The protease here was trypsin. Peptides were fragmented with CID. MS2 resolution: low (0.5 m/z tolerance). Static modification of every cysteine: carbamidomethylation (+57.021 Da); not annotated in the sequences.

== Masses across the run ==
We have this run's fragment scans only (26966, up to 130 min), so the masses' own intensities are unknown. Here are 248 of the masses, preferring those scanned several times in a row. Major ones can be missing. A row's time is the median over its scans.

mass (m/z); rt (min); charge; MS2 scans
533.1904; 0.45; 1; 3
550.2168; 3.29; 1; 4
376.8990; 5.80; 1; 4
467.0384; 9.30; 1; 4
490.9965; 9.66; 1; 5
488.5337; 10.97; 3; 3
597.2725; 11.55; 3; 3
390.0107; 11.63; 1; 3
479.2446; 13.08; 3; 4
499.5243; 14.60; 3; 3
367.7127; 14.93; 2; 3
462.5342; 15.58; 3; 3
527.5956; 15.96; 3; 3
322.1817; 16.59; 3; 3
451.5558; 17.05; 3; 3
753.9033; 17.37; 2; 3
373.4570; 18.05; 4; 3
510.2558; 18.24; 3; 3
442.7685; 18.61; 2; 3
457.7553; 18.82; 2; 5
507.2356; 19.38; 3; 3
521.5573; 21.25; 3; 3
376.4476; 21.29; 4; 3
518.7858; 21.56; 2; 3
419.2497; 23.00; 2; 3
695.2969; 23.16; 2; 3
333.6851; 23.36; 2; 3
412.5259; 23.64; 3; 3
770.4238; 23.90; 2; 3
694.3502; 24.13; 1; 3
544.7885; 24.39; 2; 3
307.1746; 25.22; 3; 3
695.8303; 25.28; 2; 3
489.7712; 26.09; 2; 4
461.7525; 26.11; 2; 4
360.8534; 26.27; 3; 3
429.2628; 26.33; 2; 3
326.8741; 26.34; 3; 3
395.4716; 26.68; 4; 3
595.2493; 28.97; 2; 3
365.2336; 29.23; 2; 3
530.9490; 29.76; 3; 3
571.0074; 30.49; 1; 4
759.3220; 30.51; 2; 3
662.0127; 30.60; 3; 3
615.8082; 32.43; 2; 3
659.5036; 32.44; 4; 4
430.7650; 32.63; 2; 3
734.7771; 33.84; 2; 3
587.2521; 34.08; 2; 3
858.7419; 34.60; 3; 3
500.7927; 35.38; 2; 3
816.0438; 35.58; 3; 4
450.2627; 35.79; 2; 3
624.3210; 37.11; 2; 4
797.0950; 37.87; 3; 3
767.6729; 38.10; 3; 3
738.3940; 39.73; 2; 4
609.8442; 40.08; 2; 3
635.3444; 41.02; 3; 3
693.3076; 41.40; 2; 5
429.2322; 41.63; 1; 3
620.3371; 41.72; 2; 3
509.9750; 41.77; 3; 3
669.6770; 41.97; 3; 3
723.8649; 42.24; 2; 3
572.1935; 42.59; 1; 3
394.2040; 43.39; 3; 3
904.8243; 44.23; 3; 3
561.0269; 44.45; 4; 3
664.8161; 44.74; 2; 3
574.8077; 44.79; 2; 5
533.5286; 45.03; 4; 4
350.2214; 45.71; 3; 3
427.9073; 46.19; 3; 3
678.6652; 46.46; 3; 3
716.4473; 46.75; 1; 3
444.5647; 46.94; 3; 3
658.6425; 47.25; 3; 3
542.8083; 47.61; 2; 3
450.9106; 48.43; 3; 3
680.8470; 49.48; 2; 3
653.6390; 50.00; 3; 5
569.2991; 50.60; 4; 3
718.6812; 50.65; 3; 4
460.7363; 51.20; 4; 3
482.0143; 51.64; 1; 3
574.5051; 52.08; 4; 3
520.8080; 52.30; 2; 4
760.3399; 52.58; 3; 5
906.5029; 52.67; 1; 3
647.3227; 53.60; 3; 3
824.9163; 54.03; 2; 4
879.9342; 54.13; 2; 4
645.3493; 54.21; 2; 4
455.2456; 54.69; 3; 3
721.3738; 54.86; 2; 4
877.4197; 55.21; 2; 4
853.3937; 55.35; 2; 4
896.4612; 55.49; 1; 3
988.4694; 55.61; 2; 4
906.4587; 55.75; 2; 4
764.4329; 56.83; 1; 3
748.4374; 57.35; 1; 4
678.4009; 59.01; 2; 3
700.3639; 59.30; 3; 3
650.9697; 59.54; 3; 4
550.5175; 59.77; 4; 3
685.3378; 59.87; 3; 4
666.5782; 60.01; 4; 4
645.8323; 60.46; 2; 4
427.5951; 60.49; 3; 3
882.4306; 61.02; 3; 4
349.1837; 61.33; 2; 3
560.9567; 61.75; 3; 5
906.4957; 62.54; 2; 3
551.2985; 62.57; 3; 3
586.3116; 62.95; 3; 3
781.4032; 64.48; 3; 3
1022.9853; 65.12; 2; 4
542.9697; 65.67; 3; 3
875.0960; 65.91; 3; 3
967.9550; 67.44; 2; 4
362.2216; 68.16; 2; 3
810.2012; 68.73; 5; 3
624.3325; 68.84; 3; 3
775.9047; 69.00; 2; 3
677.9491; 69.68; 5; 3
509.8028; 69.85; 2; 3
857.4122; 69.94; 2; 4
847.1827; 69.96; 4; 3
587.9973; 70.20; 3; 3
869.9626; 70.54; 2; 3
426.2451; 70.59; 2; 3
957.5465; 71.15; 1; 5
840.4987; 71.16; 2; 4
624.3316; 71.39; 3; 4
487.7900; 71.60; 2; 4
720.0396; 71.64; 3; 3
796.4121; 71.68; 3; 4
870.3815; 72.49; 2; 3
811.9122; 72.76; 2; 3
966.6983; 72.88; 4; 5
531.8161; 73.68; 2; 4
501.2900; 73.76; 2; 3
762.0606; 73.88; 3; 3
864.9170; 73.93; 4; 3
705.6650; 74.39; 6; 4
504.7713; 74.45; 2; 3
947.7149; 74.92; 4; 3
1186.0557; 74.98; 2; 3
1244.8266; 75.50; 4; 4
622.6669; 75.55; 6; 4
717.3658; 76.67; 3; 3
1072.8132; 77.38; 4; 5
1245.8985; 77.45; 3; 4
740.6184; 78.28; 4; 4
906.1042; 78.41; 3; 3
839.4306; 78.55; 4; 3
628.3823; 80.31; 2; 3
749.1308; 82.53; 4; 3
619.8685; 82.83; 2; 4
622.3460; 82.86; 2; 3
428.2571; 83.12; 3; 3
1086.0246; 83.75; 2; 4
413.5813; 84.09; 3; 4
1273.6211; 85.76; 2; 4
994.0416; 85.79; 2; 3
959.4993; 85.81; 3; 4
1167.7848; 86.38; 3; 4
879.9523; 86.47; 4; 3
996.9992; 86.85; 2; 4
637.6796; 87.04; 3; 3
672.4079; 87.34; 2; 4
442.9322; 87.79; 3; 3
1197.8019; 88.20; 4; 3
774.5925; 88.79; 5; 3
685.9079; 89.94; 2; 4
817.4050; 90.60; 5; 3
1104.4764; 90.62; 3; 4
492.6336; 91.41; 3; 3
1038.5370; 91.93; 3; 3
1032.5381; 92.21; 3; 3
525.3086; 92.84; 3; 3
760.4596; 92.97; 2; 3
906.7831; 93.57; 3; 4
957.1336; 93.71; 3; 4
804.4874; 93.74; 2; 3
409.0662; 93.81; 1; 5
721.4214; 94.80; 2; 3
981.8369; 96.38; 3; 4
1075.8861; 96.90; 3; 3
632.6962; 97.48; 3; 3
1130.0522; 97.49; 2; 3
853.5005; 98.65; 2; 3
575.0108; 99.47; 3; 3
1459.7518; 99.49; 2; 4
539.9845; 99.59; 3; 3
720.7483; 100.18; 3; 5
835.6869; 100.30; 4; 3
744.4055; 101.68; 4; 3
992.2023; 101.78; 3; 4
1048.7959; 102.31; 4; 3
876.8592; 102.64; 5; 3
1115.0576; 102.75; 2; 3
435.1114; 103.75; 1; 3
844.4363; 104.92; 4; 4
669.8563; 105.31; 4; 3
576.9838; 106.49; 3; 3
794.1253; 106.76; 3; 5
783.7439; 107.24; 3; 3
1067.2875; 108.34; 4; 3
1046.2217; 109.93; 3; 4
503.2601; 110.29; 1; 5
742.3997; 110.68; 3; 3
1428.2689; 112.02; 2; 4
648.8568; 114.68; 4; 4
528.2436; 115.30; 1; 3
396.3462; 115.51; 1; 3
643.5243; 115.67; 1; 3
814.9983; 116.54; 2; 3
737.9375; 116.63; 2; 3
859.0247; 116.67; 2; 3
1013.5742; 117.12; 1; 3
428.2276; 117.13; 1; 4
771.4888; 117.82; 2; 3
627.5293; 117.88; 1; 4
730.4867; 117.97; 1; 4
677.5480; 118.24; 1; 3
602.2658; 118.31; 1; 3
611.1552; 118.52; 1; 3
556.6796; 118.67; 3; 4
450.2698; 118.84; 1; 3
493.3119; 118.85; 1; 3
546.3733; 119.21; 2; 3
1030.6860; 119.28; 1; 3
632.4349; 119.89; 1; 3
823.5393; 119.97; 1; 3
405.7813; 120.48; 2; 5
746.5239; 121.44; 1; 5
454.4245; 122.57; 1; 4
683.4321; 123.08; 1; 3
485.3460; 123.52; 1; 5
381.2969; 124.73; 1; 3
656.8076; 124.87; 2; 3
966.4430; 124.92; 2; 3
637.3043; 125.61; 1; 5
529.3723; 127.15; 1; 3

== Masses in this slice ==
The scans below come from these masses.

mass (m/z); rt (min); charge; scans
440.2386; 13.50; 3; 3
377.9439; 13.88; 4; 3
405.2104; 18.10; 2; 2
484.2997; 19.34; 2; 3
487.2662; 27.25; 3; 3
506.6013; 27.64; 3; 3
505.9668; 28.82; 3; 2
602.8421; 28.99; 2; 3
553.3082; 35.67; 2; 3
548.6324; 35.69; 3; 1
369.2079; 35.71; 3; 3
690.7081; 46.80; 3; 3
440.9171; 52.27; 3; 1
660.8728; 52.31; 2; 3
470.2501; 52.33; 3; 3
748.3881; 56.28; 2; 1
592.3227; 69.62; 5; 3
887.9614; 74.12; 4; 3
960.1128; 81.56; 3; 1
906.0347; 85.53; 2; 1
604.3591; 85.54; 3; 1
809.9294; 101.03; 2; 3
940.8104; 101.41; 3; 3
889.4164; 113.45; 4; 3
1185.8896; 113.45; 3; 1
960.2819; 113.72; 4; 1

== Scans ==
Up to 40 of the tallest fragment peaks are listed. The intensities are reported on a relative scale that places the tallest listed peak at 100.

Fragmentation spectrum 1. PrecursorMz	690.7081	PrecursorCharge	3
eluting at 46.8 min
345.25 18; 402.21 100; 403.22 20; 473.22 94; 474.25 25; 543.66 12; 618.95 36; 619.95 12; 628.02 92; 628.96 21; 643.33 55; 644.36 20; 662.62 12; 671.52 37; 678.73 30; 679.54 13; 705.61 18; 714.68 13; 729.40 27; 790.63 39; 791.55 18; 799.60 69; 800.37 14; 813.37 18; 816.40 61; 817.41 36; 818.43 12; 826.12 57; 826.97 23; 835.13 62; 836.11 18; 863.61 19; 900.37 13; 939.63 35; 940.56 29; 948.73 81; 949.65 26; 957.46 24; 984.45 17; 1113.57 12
Labelled peaks:
* 643.33 = y5
* 644.36 = y5 iso1
* 678.73 = y11^2+
* 705.61 = b13-H2O^2+
* 714.68 = b13^2+
* 900.37 = y7
* 939.63 = b17-H2O^2+
* 948.73 = b17^2+
* 984.45 = y8-NH3
Top hit: DIVRGSSKLITEQELPER 0.80

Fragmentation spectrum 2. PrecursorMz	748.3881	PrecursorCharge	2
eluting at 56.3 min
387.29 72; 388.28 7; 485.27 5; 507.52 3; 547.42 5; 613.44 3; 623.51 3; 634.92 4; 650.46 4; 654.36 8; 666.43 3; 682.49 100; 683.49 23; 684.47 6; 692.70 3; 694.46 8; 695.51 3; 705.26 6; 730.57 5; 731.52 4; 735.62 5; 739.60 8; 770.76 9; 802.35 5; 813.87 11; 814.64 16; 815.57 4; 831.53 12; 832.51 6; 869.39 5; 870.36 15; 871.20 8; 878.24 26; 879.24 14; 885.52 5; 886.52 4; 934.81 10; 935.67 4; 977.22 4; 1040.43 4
Labelled peaks:
* 547.42 = y4
* 623.51 = y10^2+
* 694.46 = y5
* 695.51 = y5 iso1
* 739.60 = p-H2O^2+
* 802.35 = b7
* 831.53 = y6
* 832.51 = y6 iso1
Top hit: SYLDSVHFFRPK 0.75

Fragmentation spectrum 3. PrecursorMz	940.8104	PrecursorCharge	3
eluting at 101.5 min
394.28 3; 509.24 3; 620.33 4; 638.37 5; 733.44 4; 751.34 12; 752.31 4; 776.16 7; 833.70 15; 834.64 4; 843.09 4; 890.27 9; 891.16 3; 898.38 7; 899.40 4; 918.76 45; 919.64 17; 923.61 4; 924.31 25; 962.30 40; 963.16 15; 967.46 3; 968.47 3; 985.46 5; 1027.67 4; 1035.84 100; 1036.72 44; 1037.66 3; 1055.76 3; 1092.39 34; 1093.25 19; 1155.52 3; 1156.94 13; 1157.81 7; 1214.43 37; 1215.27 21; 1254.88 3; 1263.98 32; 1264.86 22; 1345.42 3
Labelled peaks:
* 394.28 = b3
* 509.24 = b4
* 620.33 = b5-H2O
* 638.37 = b5
* 733.44 = b6-H2O
* 751.34 = b6
* 752.31 = b6 iso1
* 776.16 = y13^2+
* 833.70 = y14^2+
* 843.09 = y22^3+
* 890.27 = y15^2+
* 898.38 = b7
* 899.40 = b7 iso1
* 918.76 = y16^2+
* 962.30 = y17^2+
* 967.46 = b8-H2O
* 985.46 = b8
* 1035.84 = y18^2+
* 1055.76 = y9
* 1092.39 = y19^2+
* 1155.52 = b10
* 1156.94 = y20^2+
* 1214.43 = y21^2+
* 1254.88 = y22-H2O^2+
* 1263.98 = y22^2+
* 1345.42 = y23^2+
Top hit: MYVDEIFSGLDYANFPKITLIENK 0.99

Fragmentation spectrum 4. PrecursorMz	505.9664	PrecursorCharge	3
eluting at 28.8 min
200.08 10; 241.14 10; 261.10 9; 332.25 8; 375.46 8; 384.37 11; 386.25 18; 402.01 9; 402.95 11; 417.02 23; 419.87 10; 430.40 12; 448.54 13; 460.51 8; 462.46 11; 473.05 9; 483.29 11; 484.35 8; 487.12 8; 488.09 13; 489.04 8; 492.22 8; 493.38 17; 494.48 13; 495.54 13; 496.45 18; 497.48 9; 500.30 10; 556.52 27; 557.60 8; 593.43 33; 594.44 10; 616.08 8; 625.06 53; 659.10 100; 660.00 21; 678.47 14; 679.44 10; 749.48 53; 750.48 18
Labelled peaks:
* 200.08 = b2
* 384.37 = b7^2+
* 430.40 = y3
* 460.51 = y7^2+
* 462.46 = b9^2+
* 500.30 = p-H2O^3+
* 593.43 = y4
* 594.44 = y4 iso1
* 659.10 = y11^2+
* 749.48 = y6
* 750.48 = y6 iso1
Top hit: AKPTQAK[+42.0106]GVYIK[+42.0106]K 0.75 or AKPTQAK[+42.0106]GVYIKK[+42.0106] 0.15

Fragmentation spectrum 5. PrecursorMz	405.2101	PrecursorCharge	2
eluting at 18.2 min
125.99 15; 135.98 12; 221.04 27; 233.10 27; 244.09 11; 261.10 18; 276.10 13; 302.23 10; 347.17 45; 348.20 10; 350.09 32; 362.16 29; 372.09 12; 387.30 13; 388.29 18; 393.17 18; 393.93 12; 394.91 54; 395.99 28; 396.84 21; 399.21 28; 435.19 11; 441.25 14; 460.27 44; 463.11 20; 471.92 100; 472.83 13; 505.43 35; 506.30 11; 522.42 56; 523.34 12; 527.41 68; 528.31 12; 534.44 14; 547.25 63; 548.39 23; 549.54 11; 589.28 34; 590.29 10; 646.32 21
Labelled peaks:
* 221.04 = b2
* 276.10 = y2
* 347.17 = y3
* 350.09 = b3
* 435.19 = a4
* 460.27 = y4
* 463.11 = b4
* 589.28 = y5
* 590.29 = y5 iso1
* 646.32 = y6
Top hit: YGEIATR 0.85

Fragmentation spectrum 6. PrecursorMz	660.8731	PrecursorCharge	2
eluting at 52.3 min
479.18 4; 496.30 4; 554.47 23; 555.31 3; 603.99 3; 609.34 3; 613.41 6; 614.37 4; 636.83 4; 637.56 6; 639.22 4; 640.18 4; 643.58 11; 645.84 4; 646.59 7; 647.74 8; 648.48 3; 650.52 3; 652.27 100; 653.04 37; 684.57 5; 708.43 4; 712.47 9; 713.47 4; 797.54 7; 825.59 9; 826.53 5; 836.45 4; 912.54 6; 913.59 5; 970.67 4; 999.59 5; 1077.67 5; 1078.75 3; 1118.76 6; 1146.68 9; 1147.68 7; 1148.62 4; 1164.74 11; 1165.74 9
Labelled peaks: none
Top hit: not identified

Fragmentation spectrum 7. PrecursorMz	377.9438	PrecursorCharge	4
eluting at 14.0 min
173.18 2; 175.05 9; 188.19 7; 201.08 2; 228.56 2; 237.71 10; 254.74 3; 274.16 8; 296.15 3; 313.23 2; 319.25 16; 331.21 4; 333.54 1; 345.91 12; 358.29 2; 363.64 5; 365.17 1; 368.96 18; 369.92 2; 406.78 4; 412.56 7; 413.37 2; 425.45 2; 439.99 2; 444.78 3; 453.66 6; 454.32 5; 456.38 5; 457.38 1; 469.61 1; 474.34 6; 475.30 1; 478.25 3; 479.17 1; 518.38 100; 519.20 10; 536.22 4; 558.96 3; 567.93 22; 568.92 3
Labelled peaks:
* 175.05 = y1
* 237.71 = y4^2+
* 274.16 = y2
* 345.91 = b9^3+
* 453.66 = b8^2+
* 474.34 = y4
* 475.30 = y4 iso1
* 518.38 = b9^2+
* 536.22 = b4
* 567.93 = b10^2+
Top hit: RQNHPESGEVTVR 0.99

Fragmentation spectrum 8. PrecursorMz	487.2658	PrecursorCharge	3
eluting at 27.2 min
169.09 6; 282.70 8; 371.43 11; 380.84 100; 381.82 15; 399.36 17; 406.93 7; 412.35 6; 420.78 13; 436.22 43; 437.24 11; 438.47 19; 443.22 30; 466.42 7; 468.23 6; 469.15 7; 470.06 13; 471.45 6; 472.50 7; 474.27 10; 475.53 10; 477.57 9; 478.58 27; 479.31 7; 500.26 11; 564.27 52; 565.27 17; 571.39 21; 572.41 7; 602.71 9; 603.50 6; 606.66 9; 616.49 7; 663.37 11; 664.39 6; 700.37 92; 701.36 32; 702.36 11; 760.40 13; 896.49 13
Labelled peaks:
* 282.70 = y4^2+
* 380.84 = y6^2+
* 399.36 = b7^2+
* 436.22 = y3
* 437.24 = y3 iso1
* 500.26 = b4
* 564.27 = y4
* 565.27 = y4 iso1
* 571.39 = b5
* 572.41 = b5 iso1
* 602.71 = y10^2+
* 663.37 = y5
* 664.39 = y5 iso1
* 700.37 = b6
* 701.36 = b6 iso1
* 760.40 = y6
* 896.49 = b8
Top hit: VRMLAEPVKTCR 0.99

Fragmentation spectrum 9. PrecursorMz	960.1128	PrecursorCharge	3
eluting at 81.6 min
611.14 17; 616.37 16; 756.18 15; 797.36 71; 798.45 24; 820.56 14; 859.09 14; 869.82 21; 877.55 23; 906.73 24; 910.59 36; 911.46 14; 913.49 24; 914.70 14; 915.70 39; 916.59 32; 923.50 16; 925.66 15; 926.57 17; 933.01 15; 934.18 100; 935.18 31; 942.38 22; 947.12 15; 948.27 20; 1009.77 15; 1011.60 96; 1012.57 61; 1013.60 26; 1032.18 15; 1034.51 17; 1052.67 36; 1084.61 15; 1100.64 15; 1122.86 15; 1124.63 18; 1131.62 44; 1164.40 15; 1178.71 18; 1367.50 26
Labelled peaks:
* 616.37 = b5
* 756.18 = y14^2+ or b14^2+
* 797.36 = y7
* 798.45 = y7 iso1
* 820.56 = b15^2+
* 869.82 = y16^2+
* 877.55 = b16^2+
* 910.59 = y8
* 911.46 = y8 iso1
* 913.49 = y17^2+
* 934.18 = b17^2+
* 1011.60 = y9
* 1012.57 = y9 iso1
* 1032.18 = b19-H2O^2+
* 1034.51 = b9-H2O
* 1052.67 = b9
* 1124.63 = y10
* 1131.62 = y21^2+
* 1367.50 = b12
Top hit: LMEEISYDASDLSGQNITIDADYVSK picked at isotope +1 0.90

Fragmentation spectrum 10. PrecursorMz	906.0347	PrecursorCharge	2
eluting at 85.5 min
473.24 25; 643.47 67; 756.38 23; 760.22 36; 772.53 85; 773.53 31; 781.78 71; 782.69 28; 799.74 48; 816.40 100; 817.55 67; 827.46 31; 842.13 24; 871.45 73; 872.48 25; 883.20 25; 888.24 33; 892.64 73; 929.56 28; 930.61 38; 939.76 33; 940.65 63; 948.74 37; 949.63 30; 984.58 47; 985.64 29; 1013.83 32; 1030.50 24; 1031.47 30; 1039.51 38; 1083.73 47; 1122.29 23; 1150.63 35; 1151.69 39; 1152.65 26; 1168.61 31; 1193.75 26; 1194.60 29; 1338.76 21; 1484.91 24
Labelled peaks:
* 473.24 = y4 or a5
* 643.47 = y6
* 772.53 = y7
* 773.53 = y7 iso1
* 799.74 = y15^2+
* 827.46 = b8
* 871.45 = y8
* 872.48 = y8 iso1
* 940.65 = b9
* 984.58 = y9
* 985.64 = y9 iso1
* 1039.51 = b10
* 1083.73 = y10
* 1150.63 = b11-H2O
* 1168.61 = b11
* 1338.76 = b13
* 1484.91 = y14
Top hit: NVLSSGK[+42.0106]VIVEGINLVK 0.99

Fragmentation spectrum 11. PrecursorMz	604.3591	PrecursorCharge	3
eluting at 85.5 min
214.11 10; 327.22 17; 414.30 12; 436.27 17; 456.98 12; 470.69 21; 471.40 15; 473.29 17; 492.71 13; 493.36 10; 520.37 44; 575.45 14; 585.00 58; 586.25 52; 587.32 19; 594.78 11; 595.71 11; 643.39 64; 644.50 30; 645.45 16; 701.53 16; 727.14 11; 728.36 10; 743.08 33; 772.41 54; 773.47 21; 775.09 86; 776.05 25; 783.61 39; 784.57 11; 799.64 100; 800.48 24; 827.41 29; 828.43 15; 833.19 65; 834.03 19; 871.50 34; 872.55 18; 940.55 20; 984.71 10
Same neutral mass as scan 10, at another charge and at about the same time. Shared peaks include that scan's b8, b9, y6, y7, y8, y9 and y15^2+.
Labelled peaks:
* 214.11 = b2
* 327.22 = b3
* 414.30 = b4 or b8^2+
* 436.27 = y8^2+
* 470.69 = b9^2+
* 473.29 = y4
* 492.71 = y9^2+
* 520.37 = b10^2+
* 585.00 = b11^2+
* 643.39 = y6
* 644.50 = y6 iso1
* 727.14 = b14^2+
* 743.08 = y14^2+
* 772.41 = y7
* 773.47 = y7 iso1
* 783.61 = b15^2+
* 799.64 = y15^2+
* 827.41 = b8
* 828.43 = b8 iso1
* 833.19 = b16^2+
* 871.50 = y8
* 872.55 = y8 iso1
* 940.55 = b9
* 984.71 = y9
Top hit: NVLSSGK[+42.0106]VIVEGINLVK 0.99

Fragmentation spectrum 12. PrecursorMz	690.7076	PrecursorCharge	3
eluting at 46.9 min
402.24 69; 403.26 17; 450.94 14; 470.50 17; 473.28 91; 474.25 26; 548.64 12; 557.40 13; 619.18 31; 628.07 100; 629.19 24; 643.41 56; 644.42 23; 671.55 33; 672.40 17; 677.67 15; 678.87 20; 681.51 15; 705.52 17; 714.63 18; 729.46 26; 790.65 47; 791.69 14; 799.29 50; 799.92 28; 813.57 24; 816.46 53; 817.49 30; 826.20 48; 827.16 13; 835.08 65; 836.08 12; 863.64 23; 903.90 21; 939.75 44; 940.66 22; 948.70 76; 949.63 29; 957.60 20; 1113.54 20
Labelled peaks:
* 450.94 = y7^2+
* 643.41 = y5
* 644.42 = y5 iso1
* 678.87 = y11^2+
* 705.52 = b13-H2O^2+
* 714.63 = b13^2+
* 948.70 = b17^2+
Top hit: DIVRGSSKLITEQELPER 0.85

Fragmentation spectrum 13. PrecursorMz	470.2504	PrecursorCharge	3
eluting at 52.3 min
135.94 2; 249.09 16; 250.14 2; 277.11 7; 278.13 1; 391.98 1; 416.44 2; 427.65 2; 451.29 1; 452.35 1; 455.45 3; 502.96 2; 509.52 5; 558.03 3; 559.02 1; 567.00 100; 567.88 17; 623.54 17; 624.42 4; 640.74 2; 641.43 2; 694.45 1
Labelled peaks:
* 249.09 = a2
* 277.11 = b2
* 509.52 = y8^2+
* 558.03 = y9-H2O^2+
* 567.00 = y9^2+
* 623.54 = y10^2+
Top hit: YLDSVHFFRPK 0.99

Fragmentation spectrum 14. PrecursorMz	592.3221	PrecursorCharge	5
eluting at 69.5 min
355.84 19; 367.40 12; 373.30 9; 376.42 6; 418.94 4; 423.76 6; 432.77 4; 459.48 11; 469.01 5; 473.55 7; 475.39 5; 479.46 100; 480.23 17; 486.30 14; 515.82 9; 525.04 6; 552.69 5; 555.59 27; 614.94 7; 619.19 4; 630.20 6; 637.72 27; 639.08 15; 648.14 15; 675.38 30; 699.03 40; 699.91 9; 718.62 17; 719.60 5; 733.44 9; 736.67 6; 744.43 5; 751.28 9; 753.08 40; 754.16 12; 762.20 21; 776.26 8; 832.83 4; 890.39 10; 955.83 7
Labelled peaks:
* 355.84 = y6^2+
* 373.30 = y3
* 376.42 = b7^2+
* 432.77 = b8^2+
* 486.30 = y4
* 555.59 = y14^3+
* 648.14 = b12^2+
* 675.38 = y17^3+
* 699.03 = y18^3+
* 718.62 = y12^2+
* 733.44 = b7-H2O
* 751.28 = b7
* 753.08 = b14-H2O^2+
* 762.20 = b14^2+
* 776.26 = y13^2+ or y20-H2O^3+
* 890.39 = y15^2+
Top hit: EALKTAHIALMDIDPTRLEESHIVVR 0.90

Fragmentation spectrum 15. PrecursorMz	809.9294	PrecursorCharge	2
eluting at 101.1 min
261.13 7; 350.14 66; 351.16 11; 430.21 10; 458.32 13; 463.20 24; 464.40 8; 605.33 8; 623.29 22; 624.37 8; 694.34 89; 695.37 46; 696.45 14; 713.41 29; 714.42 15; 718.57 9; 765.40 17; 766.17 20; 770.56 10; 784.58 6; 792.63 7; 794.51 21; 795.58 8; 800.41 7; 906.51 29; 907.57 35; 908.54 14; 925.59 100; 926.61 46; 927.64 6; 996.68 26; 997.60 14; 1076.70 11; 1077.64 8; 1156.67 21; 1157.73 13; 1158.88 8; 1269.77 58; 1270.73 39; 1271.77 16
Labelled peaks:
* 350.14 = y3
* 351.16 = y3 iso1
* 430.21 = b4
* 463.20 = y4
* 605.33 = y5-H2O
* 623.29 = y5
* 624.37 = y5 iso1
* 694.34 = y6
* 695.37 = y6 iso1
* 713.41 = b7
* 714.42 = b7 iso1
* 765.40 = b14^2+
* 784.58 = a8
* 794.51 = b8-H2O
* 795.58 = b8-H2O iso1
* 906.51 = y8
* 907.57 = b9-H2O
* 925.59 = b9
* 926.61 = b9 iso1
* 996.68 = b10
* 997.60 = b10 iso1
* 1076.70 = y10
* 1077.64 = y10 iso1
* 1156.67 = b11
* 1157.73 = b11 iso1
* 1269.77 = b12
* 1270.73 = b12 iso1
Top hit: SK[+42.0106]GDLGLVIACLPYA 0.99

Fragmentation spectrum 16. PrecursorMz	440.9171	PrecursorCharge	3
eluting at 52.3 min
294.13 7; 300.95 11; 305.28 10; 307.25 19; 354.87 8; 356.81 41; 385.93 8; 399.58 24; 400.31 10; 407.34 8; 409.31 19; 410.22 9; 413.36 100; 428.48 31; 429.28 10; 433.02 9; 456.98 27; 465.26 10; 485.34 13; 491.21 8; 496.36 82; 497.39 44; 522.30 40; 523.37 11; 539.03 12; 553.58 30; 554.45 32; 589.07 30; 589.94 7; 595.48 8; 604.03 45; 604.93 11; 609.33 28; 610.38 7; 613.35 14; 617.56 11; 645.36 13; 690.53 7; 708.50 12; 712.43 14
Labelled peaks:
* 305.28 = y5^2+ or y2-NH3
* 307.25 = b6^2+
* 354.87 = y6^2+
* 356.81 = b7^2+
* 409.31 = y3
* 413.36 = b8^2+
* 456.98 = b9^2+
* 485.34 = b5
* 496.36 = y4
* 609.33 = y5
* 610.38 = y5 iso1
* 613.35 = b6
* 690.53 = y6-H2O
* 708.50 = y6
* 712.43 = b7
Top hit: RSGAIQVLSSFR 0.99

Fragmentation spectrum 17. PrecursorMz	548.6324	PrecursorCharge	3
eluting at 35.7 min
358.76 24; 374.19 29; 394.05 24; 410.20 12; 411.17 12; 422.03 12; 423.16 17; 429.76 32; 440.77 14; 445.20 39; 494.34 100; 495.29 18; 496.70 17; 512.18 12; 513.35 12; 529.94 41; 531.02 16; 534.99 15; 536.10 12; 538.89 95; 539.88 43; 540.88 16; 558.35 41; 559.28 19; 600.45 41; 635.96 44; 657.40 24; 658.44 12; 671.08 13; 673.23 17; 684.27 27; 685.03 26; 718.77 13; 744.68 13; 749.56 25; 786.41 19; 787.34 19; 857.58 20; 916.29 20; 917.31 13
Labelled peaks:
* 358.76 = b7^2+
* 374.19 = y3
* 423.16 = b4
* 445.20 = y4
* 494.34 = b10^2+
* 529.94 = y15^3+
* 558.35 = y5
* 559.28 = y5 iso1
* 600.45 = b12^2+
* 635.96 = b13^2+
* 657.40 = y6
* 658.44 = y6 iso1
* 744.68 = y14^2+
* 749.56 = b15^2+
* 786.41 = y7
* 857.58 = y8
Top hit: GVHEGHVAAEVIAGK[+42.0106]K 0.99

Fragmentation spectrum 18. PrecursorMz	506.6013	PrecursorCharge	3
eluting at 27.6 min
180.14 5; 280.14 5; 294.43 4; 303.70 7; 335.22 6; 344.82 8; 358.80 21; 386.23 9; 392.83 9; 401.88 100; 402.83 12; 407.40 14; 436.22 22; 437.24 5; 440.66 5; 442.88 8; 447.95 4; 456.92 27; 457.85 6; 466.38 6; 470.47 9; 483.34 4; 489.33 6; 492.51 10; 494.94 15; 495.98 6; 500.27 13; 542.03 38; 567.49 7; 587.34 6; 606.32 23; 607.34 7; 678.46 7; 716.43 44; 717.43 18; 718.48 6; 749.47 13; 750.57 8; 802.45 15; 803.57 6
Labelled peaks:
* 303.70 = y4^2+
* 335.22 = y2
* 358.80 = b6^2+
* 386.23 = b3-NH3
* 392.83 = y6-H2O^2+
* 401.88 = y6^2+
* 407.40 = b7^2+
* 436.22 = y3
* 437.24 = y3 iso1
* 456.92 = b8^2+
* 466.38 = y7^2+
* 542.03 = b9^2+
* 587.34 = b5
* 606.32 = y4
* 607.34 = y4 iso1
* 716.43 = b6
* 717.43 = b6 iso1
* 802.45 = y6
* 803.57 = y6 iso1
Top hit: VRM[+15.9949]LAEPVK[+42.0106]TCR 0.99

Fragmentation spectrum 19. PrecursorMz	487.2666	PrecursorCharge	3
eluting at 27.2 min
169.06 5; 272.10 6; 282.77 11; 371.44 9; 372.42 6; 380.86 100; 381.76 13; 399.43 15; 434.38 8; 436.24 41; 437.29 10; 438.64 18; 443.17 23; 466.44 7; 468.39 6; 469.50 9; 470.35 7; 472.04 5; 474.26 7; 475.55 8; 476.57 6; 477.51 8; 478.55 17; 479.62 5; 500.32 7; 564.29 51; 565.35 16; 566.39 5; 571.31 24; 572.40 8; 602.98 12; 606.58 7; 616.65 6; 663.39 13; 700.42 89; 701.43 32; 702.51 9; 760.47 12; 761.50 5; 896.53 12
Same precursor as scan 8 and at about the same time. Recurring here: scan 8's b8, y3, y4, y4^2+, y5, y6, y6^2+ and y10^2+.
Labelled peaks:
* 282.77 = y4^2+
* 380.86 = y6^2+
* 399.43 = b7^2+
* 436.24 = y3
* 437.29 = y3 iso1
* 500.32 = b4
* 564.29 = y4
* 565.35 = y4 iso1
* 571.31 = b5
* 572.40 = b5 iso1
* 602.98 = y10^2+
* 663.39 = y5
* 700.42 = b6
* 701.43 = b6 iso1
* 760.47 = y6
* 761.50 = y6 iso1
* 896.53 = b8
Top hit: VRMLAEPVKTCR 0.99

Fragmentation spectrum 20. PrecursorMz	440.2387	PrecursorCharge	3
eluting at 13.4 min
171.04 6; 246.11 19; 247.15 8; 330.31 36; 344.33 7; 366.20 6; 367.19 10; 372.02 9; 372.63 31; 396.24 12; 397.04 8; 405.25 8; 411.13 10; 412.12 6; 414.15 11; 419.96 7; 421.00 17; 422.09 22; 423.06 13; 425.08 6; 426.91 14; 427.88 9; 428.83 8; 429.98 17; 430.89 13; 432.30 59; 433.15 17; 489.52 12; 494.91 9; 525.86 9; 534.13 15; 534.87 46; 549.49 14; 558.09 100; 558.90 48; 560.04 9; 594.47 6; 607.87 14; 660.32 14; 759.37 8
Labelled peaks:
* 330.31 = y6^2+
* 414.15 = b4-H2O or y4-H2O
* 432.30 = y4 or b4
* 494.91 = y9^2+
* 660.32 = b6
* 759.37 = b7
Top hit: SDKTVEVKPGMK 0.80

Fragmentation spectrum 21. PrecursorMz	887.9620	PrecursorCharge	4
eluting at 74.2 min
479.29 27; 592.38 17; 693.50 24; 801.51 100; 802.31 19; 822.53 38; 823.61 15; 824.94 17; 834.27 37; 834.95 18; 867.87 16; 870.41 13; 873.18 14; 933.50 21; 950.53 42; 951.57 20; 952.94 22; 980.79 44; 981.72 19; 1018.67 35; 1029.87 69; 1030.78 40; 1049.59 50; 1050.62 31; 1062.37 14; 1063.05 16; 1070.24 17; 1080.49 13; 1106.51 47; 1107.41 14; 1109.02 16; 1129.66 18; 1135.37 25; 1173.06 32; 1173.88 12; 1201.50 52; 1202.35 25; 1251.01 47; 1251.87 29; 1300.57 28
Labelled peaks:
* 479.29 = y4
* 592.38 = y5
* 693.50 = y6
* 801.51 = b24^3+
* 822.53 = y7
* 823.61 = y7 iso1
* 834.27 = b25^3+
* 933.50 = y8-NH3
* 950.53 = y8
* 951.57 = y8 iso1
* 952.94 = y19^2+ or b28^3+
* 1029.87 = b20^2+
* 1049.59 = y9
* 1050.62 = y9 iso1
* 1062.37 = b31^3+
* 1080.49 = b21^2+
* 1109.02 = b22^2+
* 1173.06 = b23^2+
* 1201.50 = b24^2+
* 1251.01 = b25^2+
* 1300.57 = b26^2+
Top hit: LDEPSSNKVLPITIHGDAAVTGQGVVQETLNMSK 0.90

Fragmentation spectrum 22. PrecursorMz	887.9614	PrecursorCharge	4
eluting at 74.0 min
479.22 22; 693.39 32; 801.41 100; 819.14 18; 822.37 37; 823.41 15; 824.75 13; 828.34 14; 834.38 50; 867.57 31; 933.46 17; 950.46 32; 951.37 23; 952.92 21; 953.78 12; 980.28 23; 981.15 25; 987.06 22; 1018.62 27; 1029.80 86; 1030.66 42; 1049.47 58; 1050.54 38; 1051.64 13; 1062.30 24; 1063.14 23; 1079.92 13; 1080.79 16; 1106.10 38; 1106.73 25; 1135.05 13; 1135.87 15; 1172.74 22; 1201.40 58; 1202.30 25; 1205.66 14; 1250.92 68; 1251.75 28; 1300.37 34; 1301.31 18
The same precursor as scan 21 and at about the same time. Shared peaks include scan 21's b25^3+, b26^2+, b31^3+, y4, y6, y7, y8 and y9.
Labelled peaks:
* 479.22 = y4
* 693.39 = y6
* 801.41 = b24^3+
* 822.37 = y7
* 823.41 = y7 iso1
* 834.38 = b25^3+
* 933.46 = y8-NH3
* 950.46 = y8
* 951.37 = y8 iso1
* 952.92 = y19^2+
* 980.28 = b19^2+
* 1029.80 = b20^2+
* 1049.47 = y9
* 1050.54 = y9 iso1
* 1062.30 = b31^3+
* 1079.92 = b21^2+
* 1106.10 = b32^3+
* 1135.05 = b33^3+
* 1172.74 = b23^2+
* 1201.40 = b24^2+
* 1205.66 = y11
* 1250.92 = b25^2+
* 1300.37 = b26^2+
Top hit: LDEPSSNKVLPITIHGDAAVTGQGVVQETLNMSK 0.90

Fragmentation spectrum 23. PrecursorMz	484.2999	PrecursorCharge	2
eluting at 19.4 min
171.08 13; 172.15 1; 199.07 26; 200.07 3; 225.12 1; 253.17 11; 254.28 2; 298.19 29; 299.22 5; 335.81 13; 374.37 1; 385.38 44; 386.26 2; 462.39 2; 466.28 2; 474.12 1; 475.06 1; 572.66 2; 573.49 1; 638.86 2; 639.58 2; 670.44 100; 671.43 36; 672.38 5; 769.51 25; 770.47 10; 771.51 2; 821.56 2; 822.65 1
Labelled peaks:
* 171.08 = a2
* 199.07 = b2
* 298.19 = b3
* 335.81 = y6^2+
* 385.38 = y7^2+
* 670.44 = y6
* 671.43 = y6 iso1
* 769.51 = y7
* 770.47 = y7 iso1
* 821.56 = b8
* 822.65 = b8 iso1
Top hit: VVVPAQGK[+42.0106]K 0.95

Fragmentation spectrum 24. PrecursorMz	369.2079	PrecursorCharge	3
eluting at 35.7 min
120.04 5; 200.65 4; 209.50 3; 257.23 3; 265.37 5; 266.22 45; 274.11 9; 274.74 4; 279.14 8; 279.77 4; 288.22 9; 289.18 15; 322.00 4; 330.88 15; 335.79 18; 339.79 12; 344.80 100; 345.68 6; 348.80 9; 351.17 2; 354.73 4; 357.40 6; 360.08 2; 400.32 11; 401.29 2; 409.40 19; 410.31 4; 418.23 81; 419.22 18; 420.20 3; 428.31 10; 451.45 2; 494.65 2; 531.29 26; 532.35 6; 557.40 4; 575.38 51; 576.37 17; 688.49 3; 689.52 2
Labelled peaks:
* 120.04 = immonium F
* 266.22 = y4^2+
* 288.22 = b5^2+
* 289.18 = y2
* 330.88 = y5-H2O^2+
* 335.79 = b6-H2O^2+
* 339.79 = y5^2+
* 344.80 = b6^2+
* 409.40 = b7^2+
* 418.23 = y3
* 419.22 = y3 iso1
* 428.31 = b4
* 531.29 = y4
* 532.35 = y4 iso1
* 575.38 = b5
* 576.37 = b5 iso1
* 688.49 = b6
Top hit: RLGTFLENR 0.99

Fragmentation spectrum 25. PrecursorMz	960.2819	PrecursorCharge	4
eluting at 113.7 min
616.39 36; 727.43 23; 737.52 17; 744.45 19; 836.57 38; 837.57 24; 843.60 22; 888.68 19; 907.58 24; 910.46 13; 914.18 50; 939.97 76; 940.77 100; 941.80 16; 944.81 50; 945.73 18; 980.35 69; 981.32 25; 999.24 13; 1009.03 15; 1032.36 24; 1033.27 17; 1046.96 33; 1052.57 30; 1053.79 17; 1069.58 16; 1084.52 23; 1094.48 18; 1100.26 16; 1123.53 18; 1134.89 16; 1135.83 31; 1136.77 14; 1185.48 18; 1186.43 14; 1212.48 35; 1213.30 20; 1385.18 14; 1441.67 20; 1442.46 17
Labelled peaks:
* 616.39 = y7
* 727.43 = y8-NH3
* 737.52 = b7
* 744.45 = y8
* 836.57 = b8
* 837.57 = b8 iso1
* 843.60 = y9
* 888.68 = b17^2+
* 939.97 = y19^2+
* 980.35 = b19^2+
* 1032.36 = y21^2+
* 1069.58 = y11
* 1385.18 = b27^2+
* 1441.67 = b28^2+
Top hit: GKIDPILVPDPAQ[+0.9840]VAEMLAPVLTGNDLILVQGAGNIGK 0.55 or GKIDPILVPDPAQVAEMLAPVLTGNDLILVQGAGNIGK picked at isotope +1 0.20 or GKIDPILVPDPAQVAEMLAPVLTGN[+0.9840]DLILVQGAGNIGK 0.05

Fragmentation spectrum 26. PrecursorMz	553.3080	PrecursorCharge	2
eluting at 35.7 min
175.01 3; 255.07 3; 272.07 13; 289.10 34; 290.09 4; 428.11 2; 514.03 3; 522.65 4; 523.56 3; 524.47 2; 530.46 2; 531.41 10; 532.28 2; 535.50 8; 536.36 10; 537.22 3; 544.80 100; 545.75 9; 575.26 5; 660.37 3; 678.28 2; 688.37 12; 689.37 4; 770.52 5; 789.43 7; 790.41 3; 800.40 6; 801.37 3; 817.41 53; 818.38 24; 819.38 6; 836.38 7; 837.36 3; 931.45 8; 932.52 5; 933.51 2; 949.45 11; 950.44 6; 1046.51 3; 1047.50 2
The same neutral mass as scan 24, in a different charge state and at about the same time. Shared peaks include that scan's b4, b5, b6, y2 and y4.
Labelled peaks:
* 175.01 = y1
* 272.07 = y2-NH3
* 289.10 = y2
* 428.11 = b4
* 531.41 = y4
* 532.28 = y4 iso1
* 575.26 = b5
* 678.28 = y5
* 688.37 = b6
* 689.37 = b6 iso1
* 789.43 = a7
* 800.40 = b7-NH3
* 801.37 = b7-NH3 iso1
* 817.41 = b7
* 836.38 = y7
* 837.36 = y7 iso1
* 949.45 = y8
* 950.44 = y8 iso1
Top hit: RLGTFLENR 0.99

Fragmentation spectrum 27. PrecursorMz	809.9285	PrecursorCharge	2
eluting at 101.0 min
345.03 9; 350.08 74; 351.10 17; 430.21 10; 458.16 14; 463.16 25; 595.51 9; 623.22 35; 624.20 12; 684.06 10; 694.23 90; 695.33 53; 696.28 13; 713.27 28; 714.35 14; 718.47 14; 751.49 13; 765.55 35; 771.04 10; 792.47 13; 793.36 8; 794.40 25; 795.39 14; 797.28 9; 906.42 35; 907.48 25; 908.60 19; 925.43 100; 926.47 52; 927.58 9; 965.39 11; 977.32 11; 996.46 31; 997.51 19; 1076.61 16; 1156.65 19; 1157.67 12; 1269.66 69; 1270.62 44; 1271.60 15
Same precursor as scan 15 and at about the same time. The peaks in common include scan 15's b12, b14^2+, y3, y4, y5, y6, y8 and y10.
Labelled peaks:
* 350.08 = y3
* 351.10 = y3 iso1
* 430.21 = b4
* 463.16 = y4
* 623.22 = y5
* 624.20 = y5 iso1
* 694.23 = y6
* 695.33 = y6 iso1
* 713.27 = b7
* 714.35 = b7 iso1
* 765.55 = b14^2+
* 794.40 = b8-H2O
* 906.42 = y8
* 925.43 = b9
* 926.47 = b9 iso1
* 996.46 = b10
* 997.51 = b10 iso1
* 1076.61 = y10
* 1156.65 = b11
* 1157.67 = b11 iso1
* 1269.66 = b12
* 1270.62 = b12 iso1
Top hit: SK[+42.0106]GDLGLVIACLPYA 0.99

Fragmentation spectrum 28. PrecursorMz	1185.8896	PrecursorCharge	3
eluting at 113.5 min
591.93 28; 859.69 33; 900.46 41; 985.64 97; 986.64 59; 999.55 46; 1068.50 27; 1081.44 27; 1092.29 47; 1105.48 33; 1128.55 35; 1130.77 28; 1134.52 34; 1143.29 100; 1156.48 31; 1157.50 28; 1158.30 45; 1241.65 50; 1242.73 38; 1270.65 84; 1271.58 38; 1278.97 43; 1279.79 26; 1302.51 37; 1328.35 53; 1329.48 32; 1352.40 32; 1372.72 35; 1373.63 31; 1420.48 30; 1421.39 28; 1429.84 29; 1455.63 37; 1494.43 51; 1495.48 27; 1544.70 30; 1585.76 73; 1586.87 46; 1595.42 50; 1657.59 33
Labelled peaks:
* 900.46 = y8
* 985.64 = y17^2+
* 999.55 = y9
* 1092.29 = b19^2+
* 1105.48 = y29^3+
* 1128.55 = y10
* 1143.29 = y19^2+
* 1241.65 = y11
* 1242.73 = y11 iso1
* 1270.65 = b12
* 1271.58 = b12 iso1
* 1278.97 = b22^2+
* 1328.35 = b23^2+
* 1352.40 = y23^2+
* 1372.72 = y12
* 1373.63 = y12 iso1
* 1420.48 = y24^2+
* 1494.43 = y25^2+
* 1585.76 = b14
* 1586.87 = b14 iso1
* 1657.59 = y29^2+
Top hit: LQLGGVFHMATDWEPYAEHMLEVMSSIDGYK picked at isotope +1 0.80 or LKLGGVFHMATDWEPYAEHMLEVMSSLDGYK picked at isotope +1 0.05

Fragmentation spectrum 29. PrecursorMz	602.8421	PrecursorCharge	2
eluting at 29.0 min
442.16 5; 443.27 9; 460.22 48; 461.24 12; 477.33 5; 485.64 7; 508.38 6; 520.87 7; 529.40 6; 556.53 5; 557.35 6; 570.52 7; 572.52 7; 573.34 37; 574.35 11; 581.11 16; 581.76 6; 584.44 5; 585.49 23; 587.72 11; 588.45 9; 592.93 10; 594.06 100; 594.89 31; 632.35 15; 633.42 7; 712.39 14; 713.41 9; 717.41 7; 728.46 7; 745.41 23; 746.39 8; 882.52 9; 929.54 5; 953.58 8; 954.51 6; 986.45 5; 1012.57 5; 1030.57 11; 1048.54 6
Labelled peaks:
* 442.16 = y4-H2O
* 443.27 = y4-NH3
* 460.22 = y4
* 461.24 = y4 iso1
* 529.40 = y9^2+
* 573.34 = y5
* 574.35 = y5 iso1
* 594.06 = p-H2O^2+
* 632.35 = b5
* 633.42 = b5 iso1
* 712.39 = y6-NH3
* 717.41 = a6
* 728.46 = b6-NH3
* 745.41 = b6
* 746.39 = b6 iso1
* 882.52 = y7-NH3
* 929.54 = b8
* 953.58 = y8-NH3
* 954.51 = y8-NH3 iso1
* 1012.57 = b9-H2O
* 1030.57 = b9
Top hit: FSAK[+42.0106]RLPSTR 0.99

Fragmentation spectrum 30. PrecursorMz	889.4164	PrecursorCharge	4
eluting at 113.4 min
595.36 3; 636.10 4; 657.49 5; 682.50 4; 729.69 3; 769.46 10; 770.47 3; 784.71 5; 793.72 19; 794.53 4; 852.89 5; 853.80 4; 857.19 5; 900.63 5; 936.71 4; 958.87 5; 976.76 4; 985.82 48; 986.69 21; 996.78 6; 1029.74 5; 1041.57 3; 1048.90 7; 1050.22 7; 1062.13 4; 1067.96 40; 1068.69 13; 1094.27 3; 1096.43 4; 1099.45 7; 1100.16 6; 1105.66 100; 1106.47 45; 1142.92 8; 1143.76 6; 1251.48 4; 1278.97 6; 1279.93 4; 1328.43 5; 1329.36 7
Labelled peaks:
* 595.36 = y5
* 636.10 = b12^2+
* 682.50 = y6
* 769.46 = y7
* 770.47 = y7 iso1
* 793.72 = b14^2+
* 900.63 = y8
* 985.82 = y17^2+
* 1050.22 = y18^2+
* 1067.96 = y28^3+
* 1105.66 = y29^3+
* 1142.92 = y19^2+
* 1251.48 = y21^2+
* 1278.97 = b22^2+
* 1328.43 = b23^2+
Top hit: LQLGGVFHMATDWEPYAEHMLEVMSSIDGYK 0.98

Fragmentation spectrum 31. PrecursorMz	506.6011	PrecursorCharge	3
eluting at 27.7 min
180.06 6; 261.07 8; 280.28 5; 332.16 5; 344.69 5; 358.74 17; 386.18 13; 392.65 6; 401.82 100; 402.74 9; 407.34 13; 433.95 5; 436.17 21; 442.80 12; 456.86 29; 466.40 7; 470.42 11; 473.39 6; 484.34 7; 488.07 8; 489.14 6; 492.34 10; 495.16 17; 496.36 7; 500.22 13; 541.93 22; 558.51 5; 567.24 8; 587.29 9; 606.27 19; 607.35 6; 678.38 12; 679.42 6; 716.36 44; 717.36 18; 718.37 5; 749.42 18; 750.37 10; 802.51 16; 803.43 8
Same precursor as scan 18 and at about the same time. Recurring here: that scan's b7^2+, b8^2+, b9^2+, y3, y4, y6, y6^2+ and y7^2+.
Labelled peaks:
* 358.74 = b6^2+
* 386.18 = b3-NH3
* 392.65 = y6-H2O^2+
* 401.82 = y6^2+
* 407.34 = b7^2+
* 436.17 = y3
* 456.86 = b8^2+
* 466.40 = y7^2+
* 541.93 = b9^2+
* 558.51 = y9^2+
* 587.29 = b5
* 606.27 = y4
* 607.35 = y4 iso1
* 716.36 = b6
* 717.36 = b6 iso1
* 802.51 = y6
* 803.43 = y6 iso1
Top hit: VRM[+15.9949]LAEPVK[+42.0106]TCR 0.99

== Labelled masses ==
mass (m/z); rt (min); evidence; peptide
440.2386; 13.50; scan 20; SDKTVEVKPGMK (uncertain)
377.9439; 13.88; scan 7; RQNHPESGEVTVR
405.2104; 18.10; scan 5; YGEIATR
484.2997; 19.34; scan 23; VVVPAQGK[+42.0106]K
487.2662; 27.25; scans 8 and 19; VRMLAEPVKTCR
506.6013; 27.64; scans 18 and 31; VRM[+15.9949]LAEPVK[+42.0106]TCR
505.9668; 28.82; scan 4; AKPTQAK[+42.0106]GVYIK[+42.0106]K (site uncertain)
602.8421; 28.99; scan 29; FSAK[+42.0106]RLPSTR
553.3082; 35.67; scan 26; RLGTFLENR
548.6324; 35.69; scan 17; GVHEGHVAAEVIAGK[+42.0106]K
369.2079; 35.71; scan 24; RLGTFLENR
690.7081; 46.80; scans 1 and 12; DIVRGSSKLITEQELPER
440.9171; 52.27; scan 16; RSGAIQVLSSFR
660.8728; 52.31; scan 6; unassigned
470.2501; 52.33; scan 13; YLDSVHFFRPK
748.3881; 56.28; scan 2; SYLDSVHFFRPK (uncertain)
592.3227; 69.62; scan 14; EALKTAHIALMDIDPTRLEESHIVVR
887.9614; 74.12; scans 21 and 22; LDEPSSNKVLPITIHGDAAVTGQGVVQETLNMSK
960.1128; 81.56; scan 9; LMEEISYDASDLSGQNITIDADYVSK picked at isotope +1
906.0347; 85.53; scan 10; NVLSSGK[+42.0106]VIVEGINLVK
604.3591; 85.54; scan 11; NVLSSGK[+42.0106]VIVEGINLVK
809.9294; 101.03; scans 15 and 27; SK[+42.0106]GDLGLVIACLPYA
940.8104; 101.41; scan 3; MYVDEIFSGLDYANFPKITLIENK
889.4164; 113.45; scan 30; LQLGGVFHMATDWEPYAEHMLEVMSSIDGYK
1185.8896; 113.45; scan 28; LQLGGVFHMATDWEPYAEHMLEVMSSIDGYK picked at isotope +1 (uncertain)
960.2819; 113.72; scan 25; GKIDPILVPDPAQ[+0.9840]VAEMLAPVLTGNDLILVQGAGNIGK (uncertain)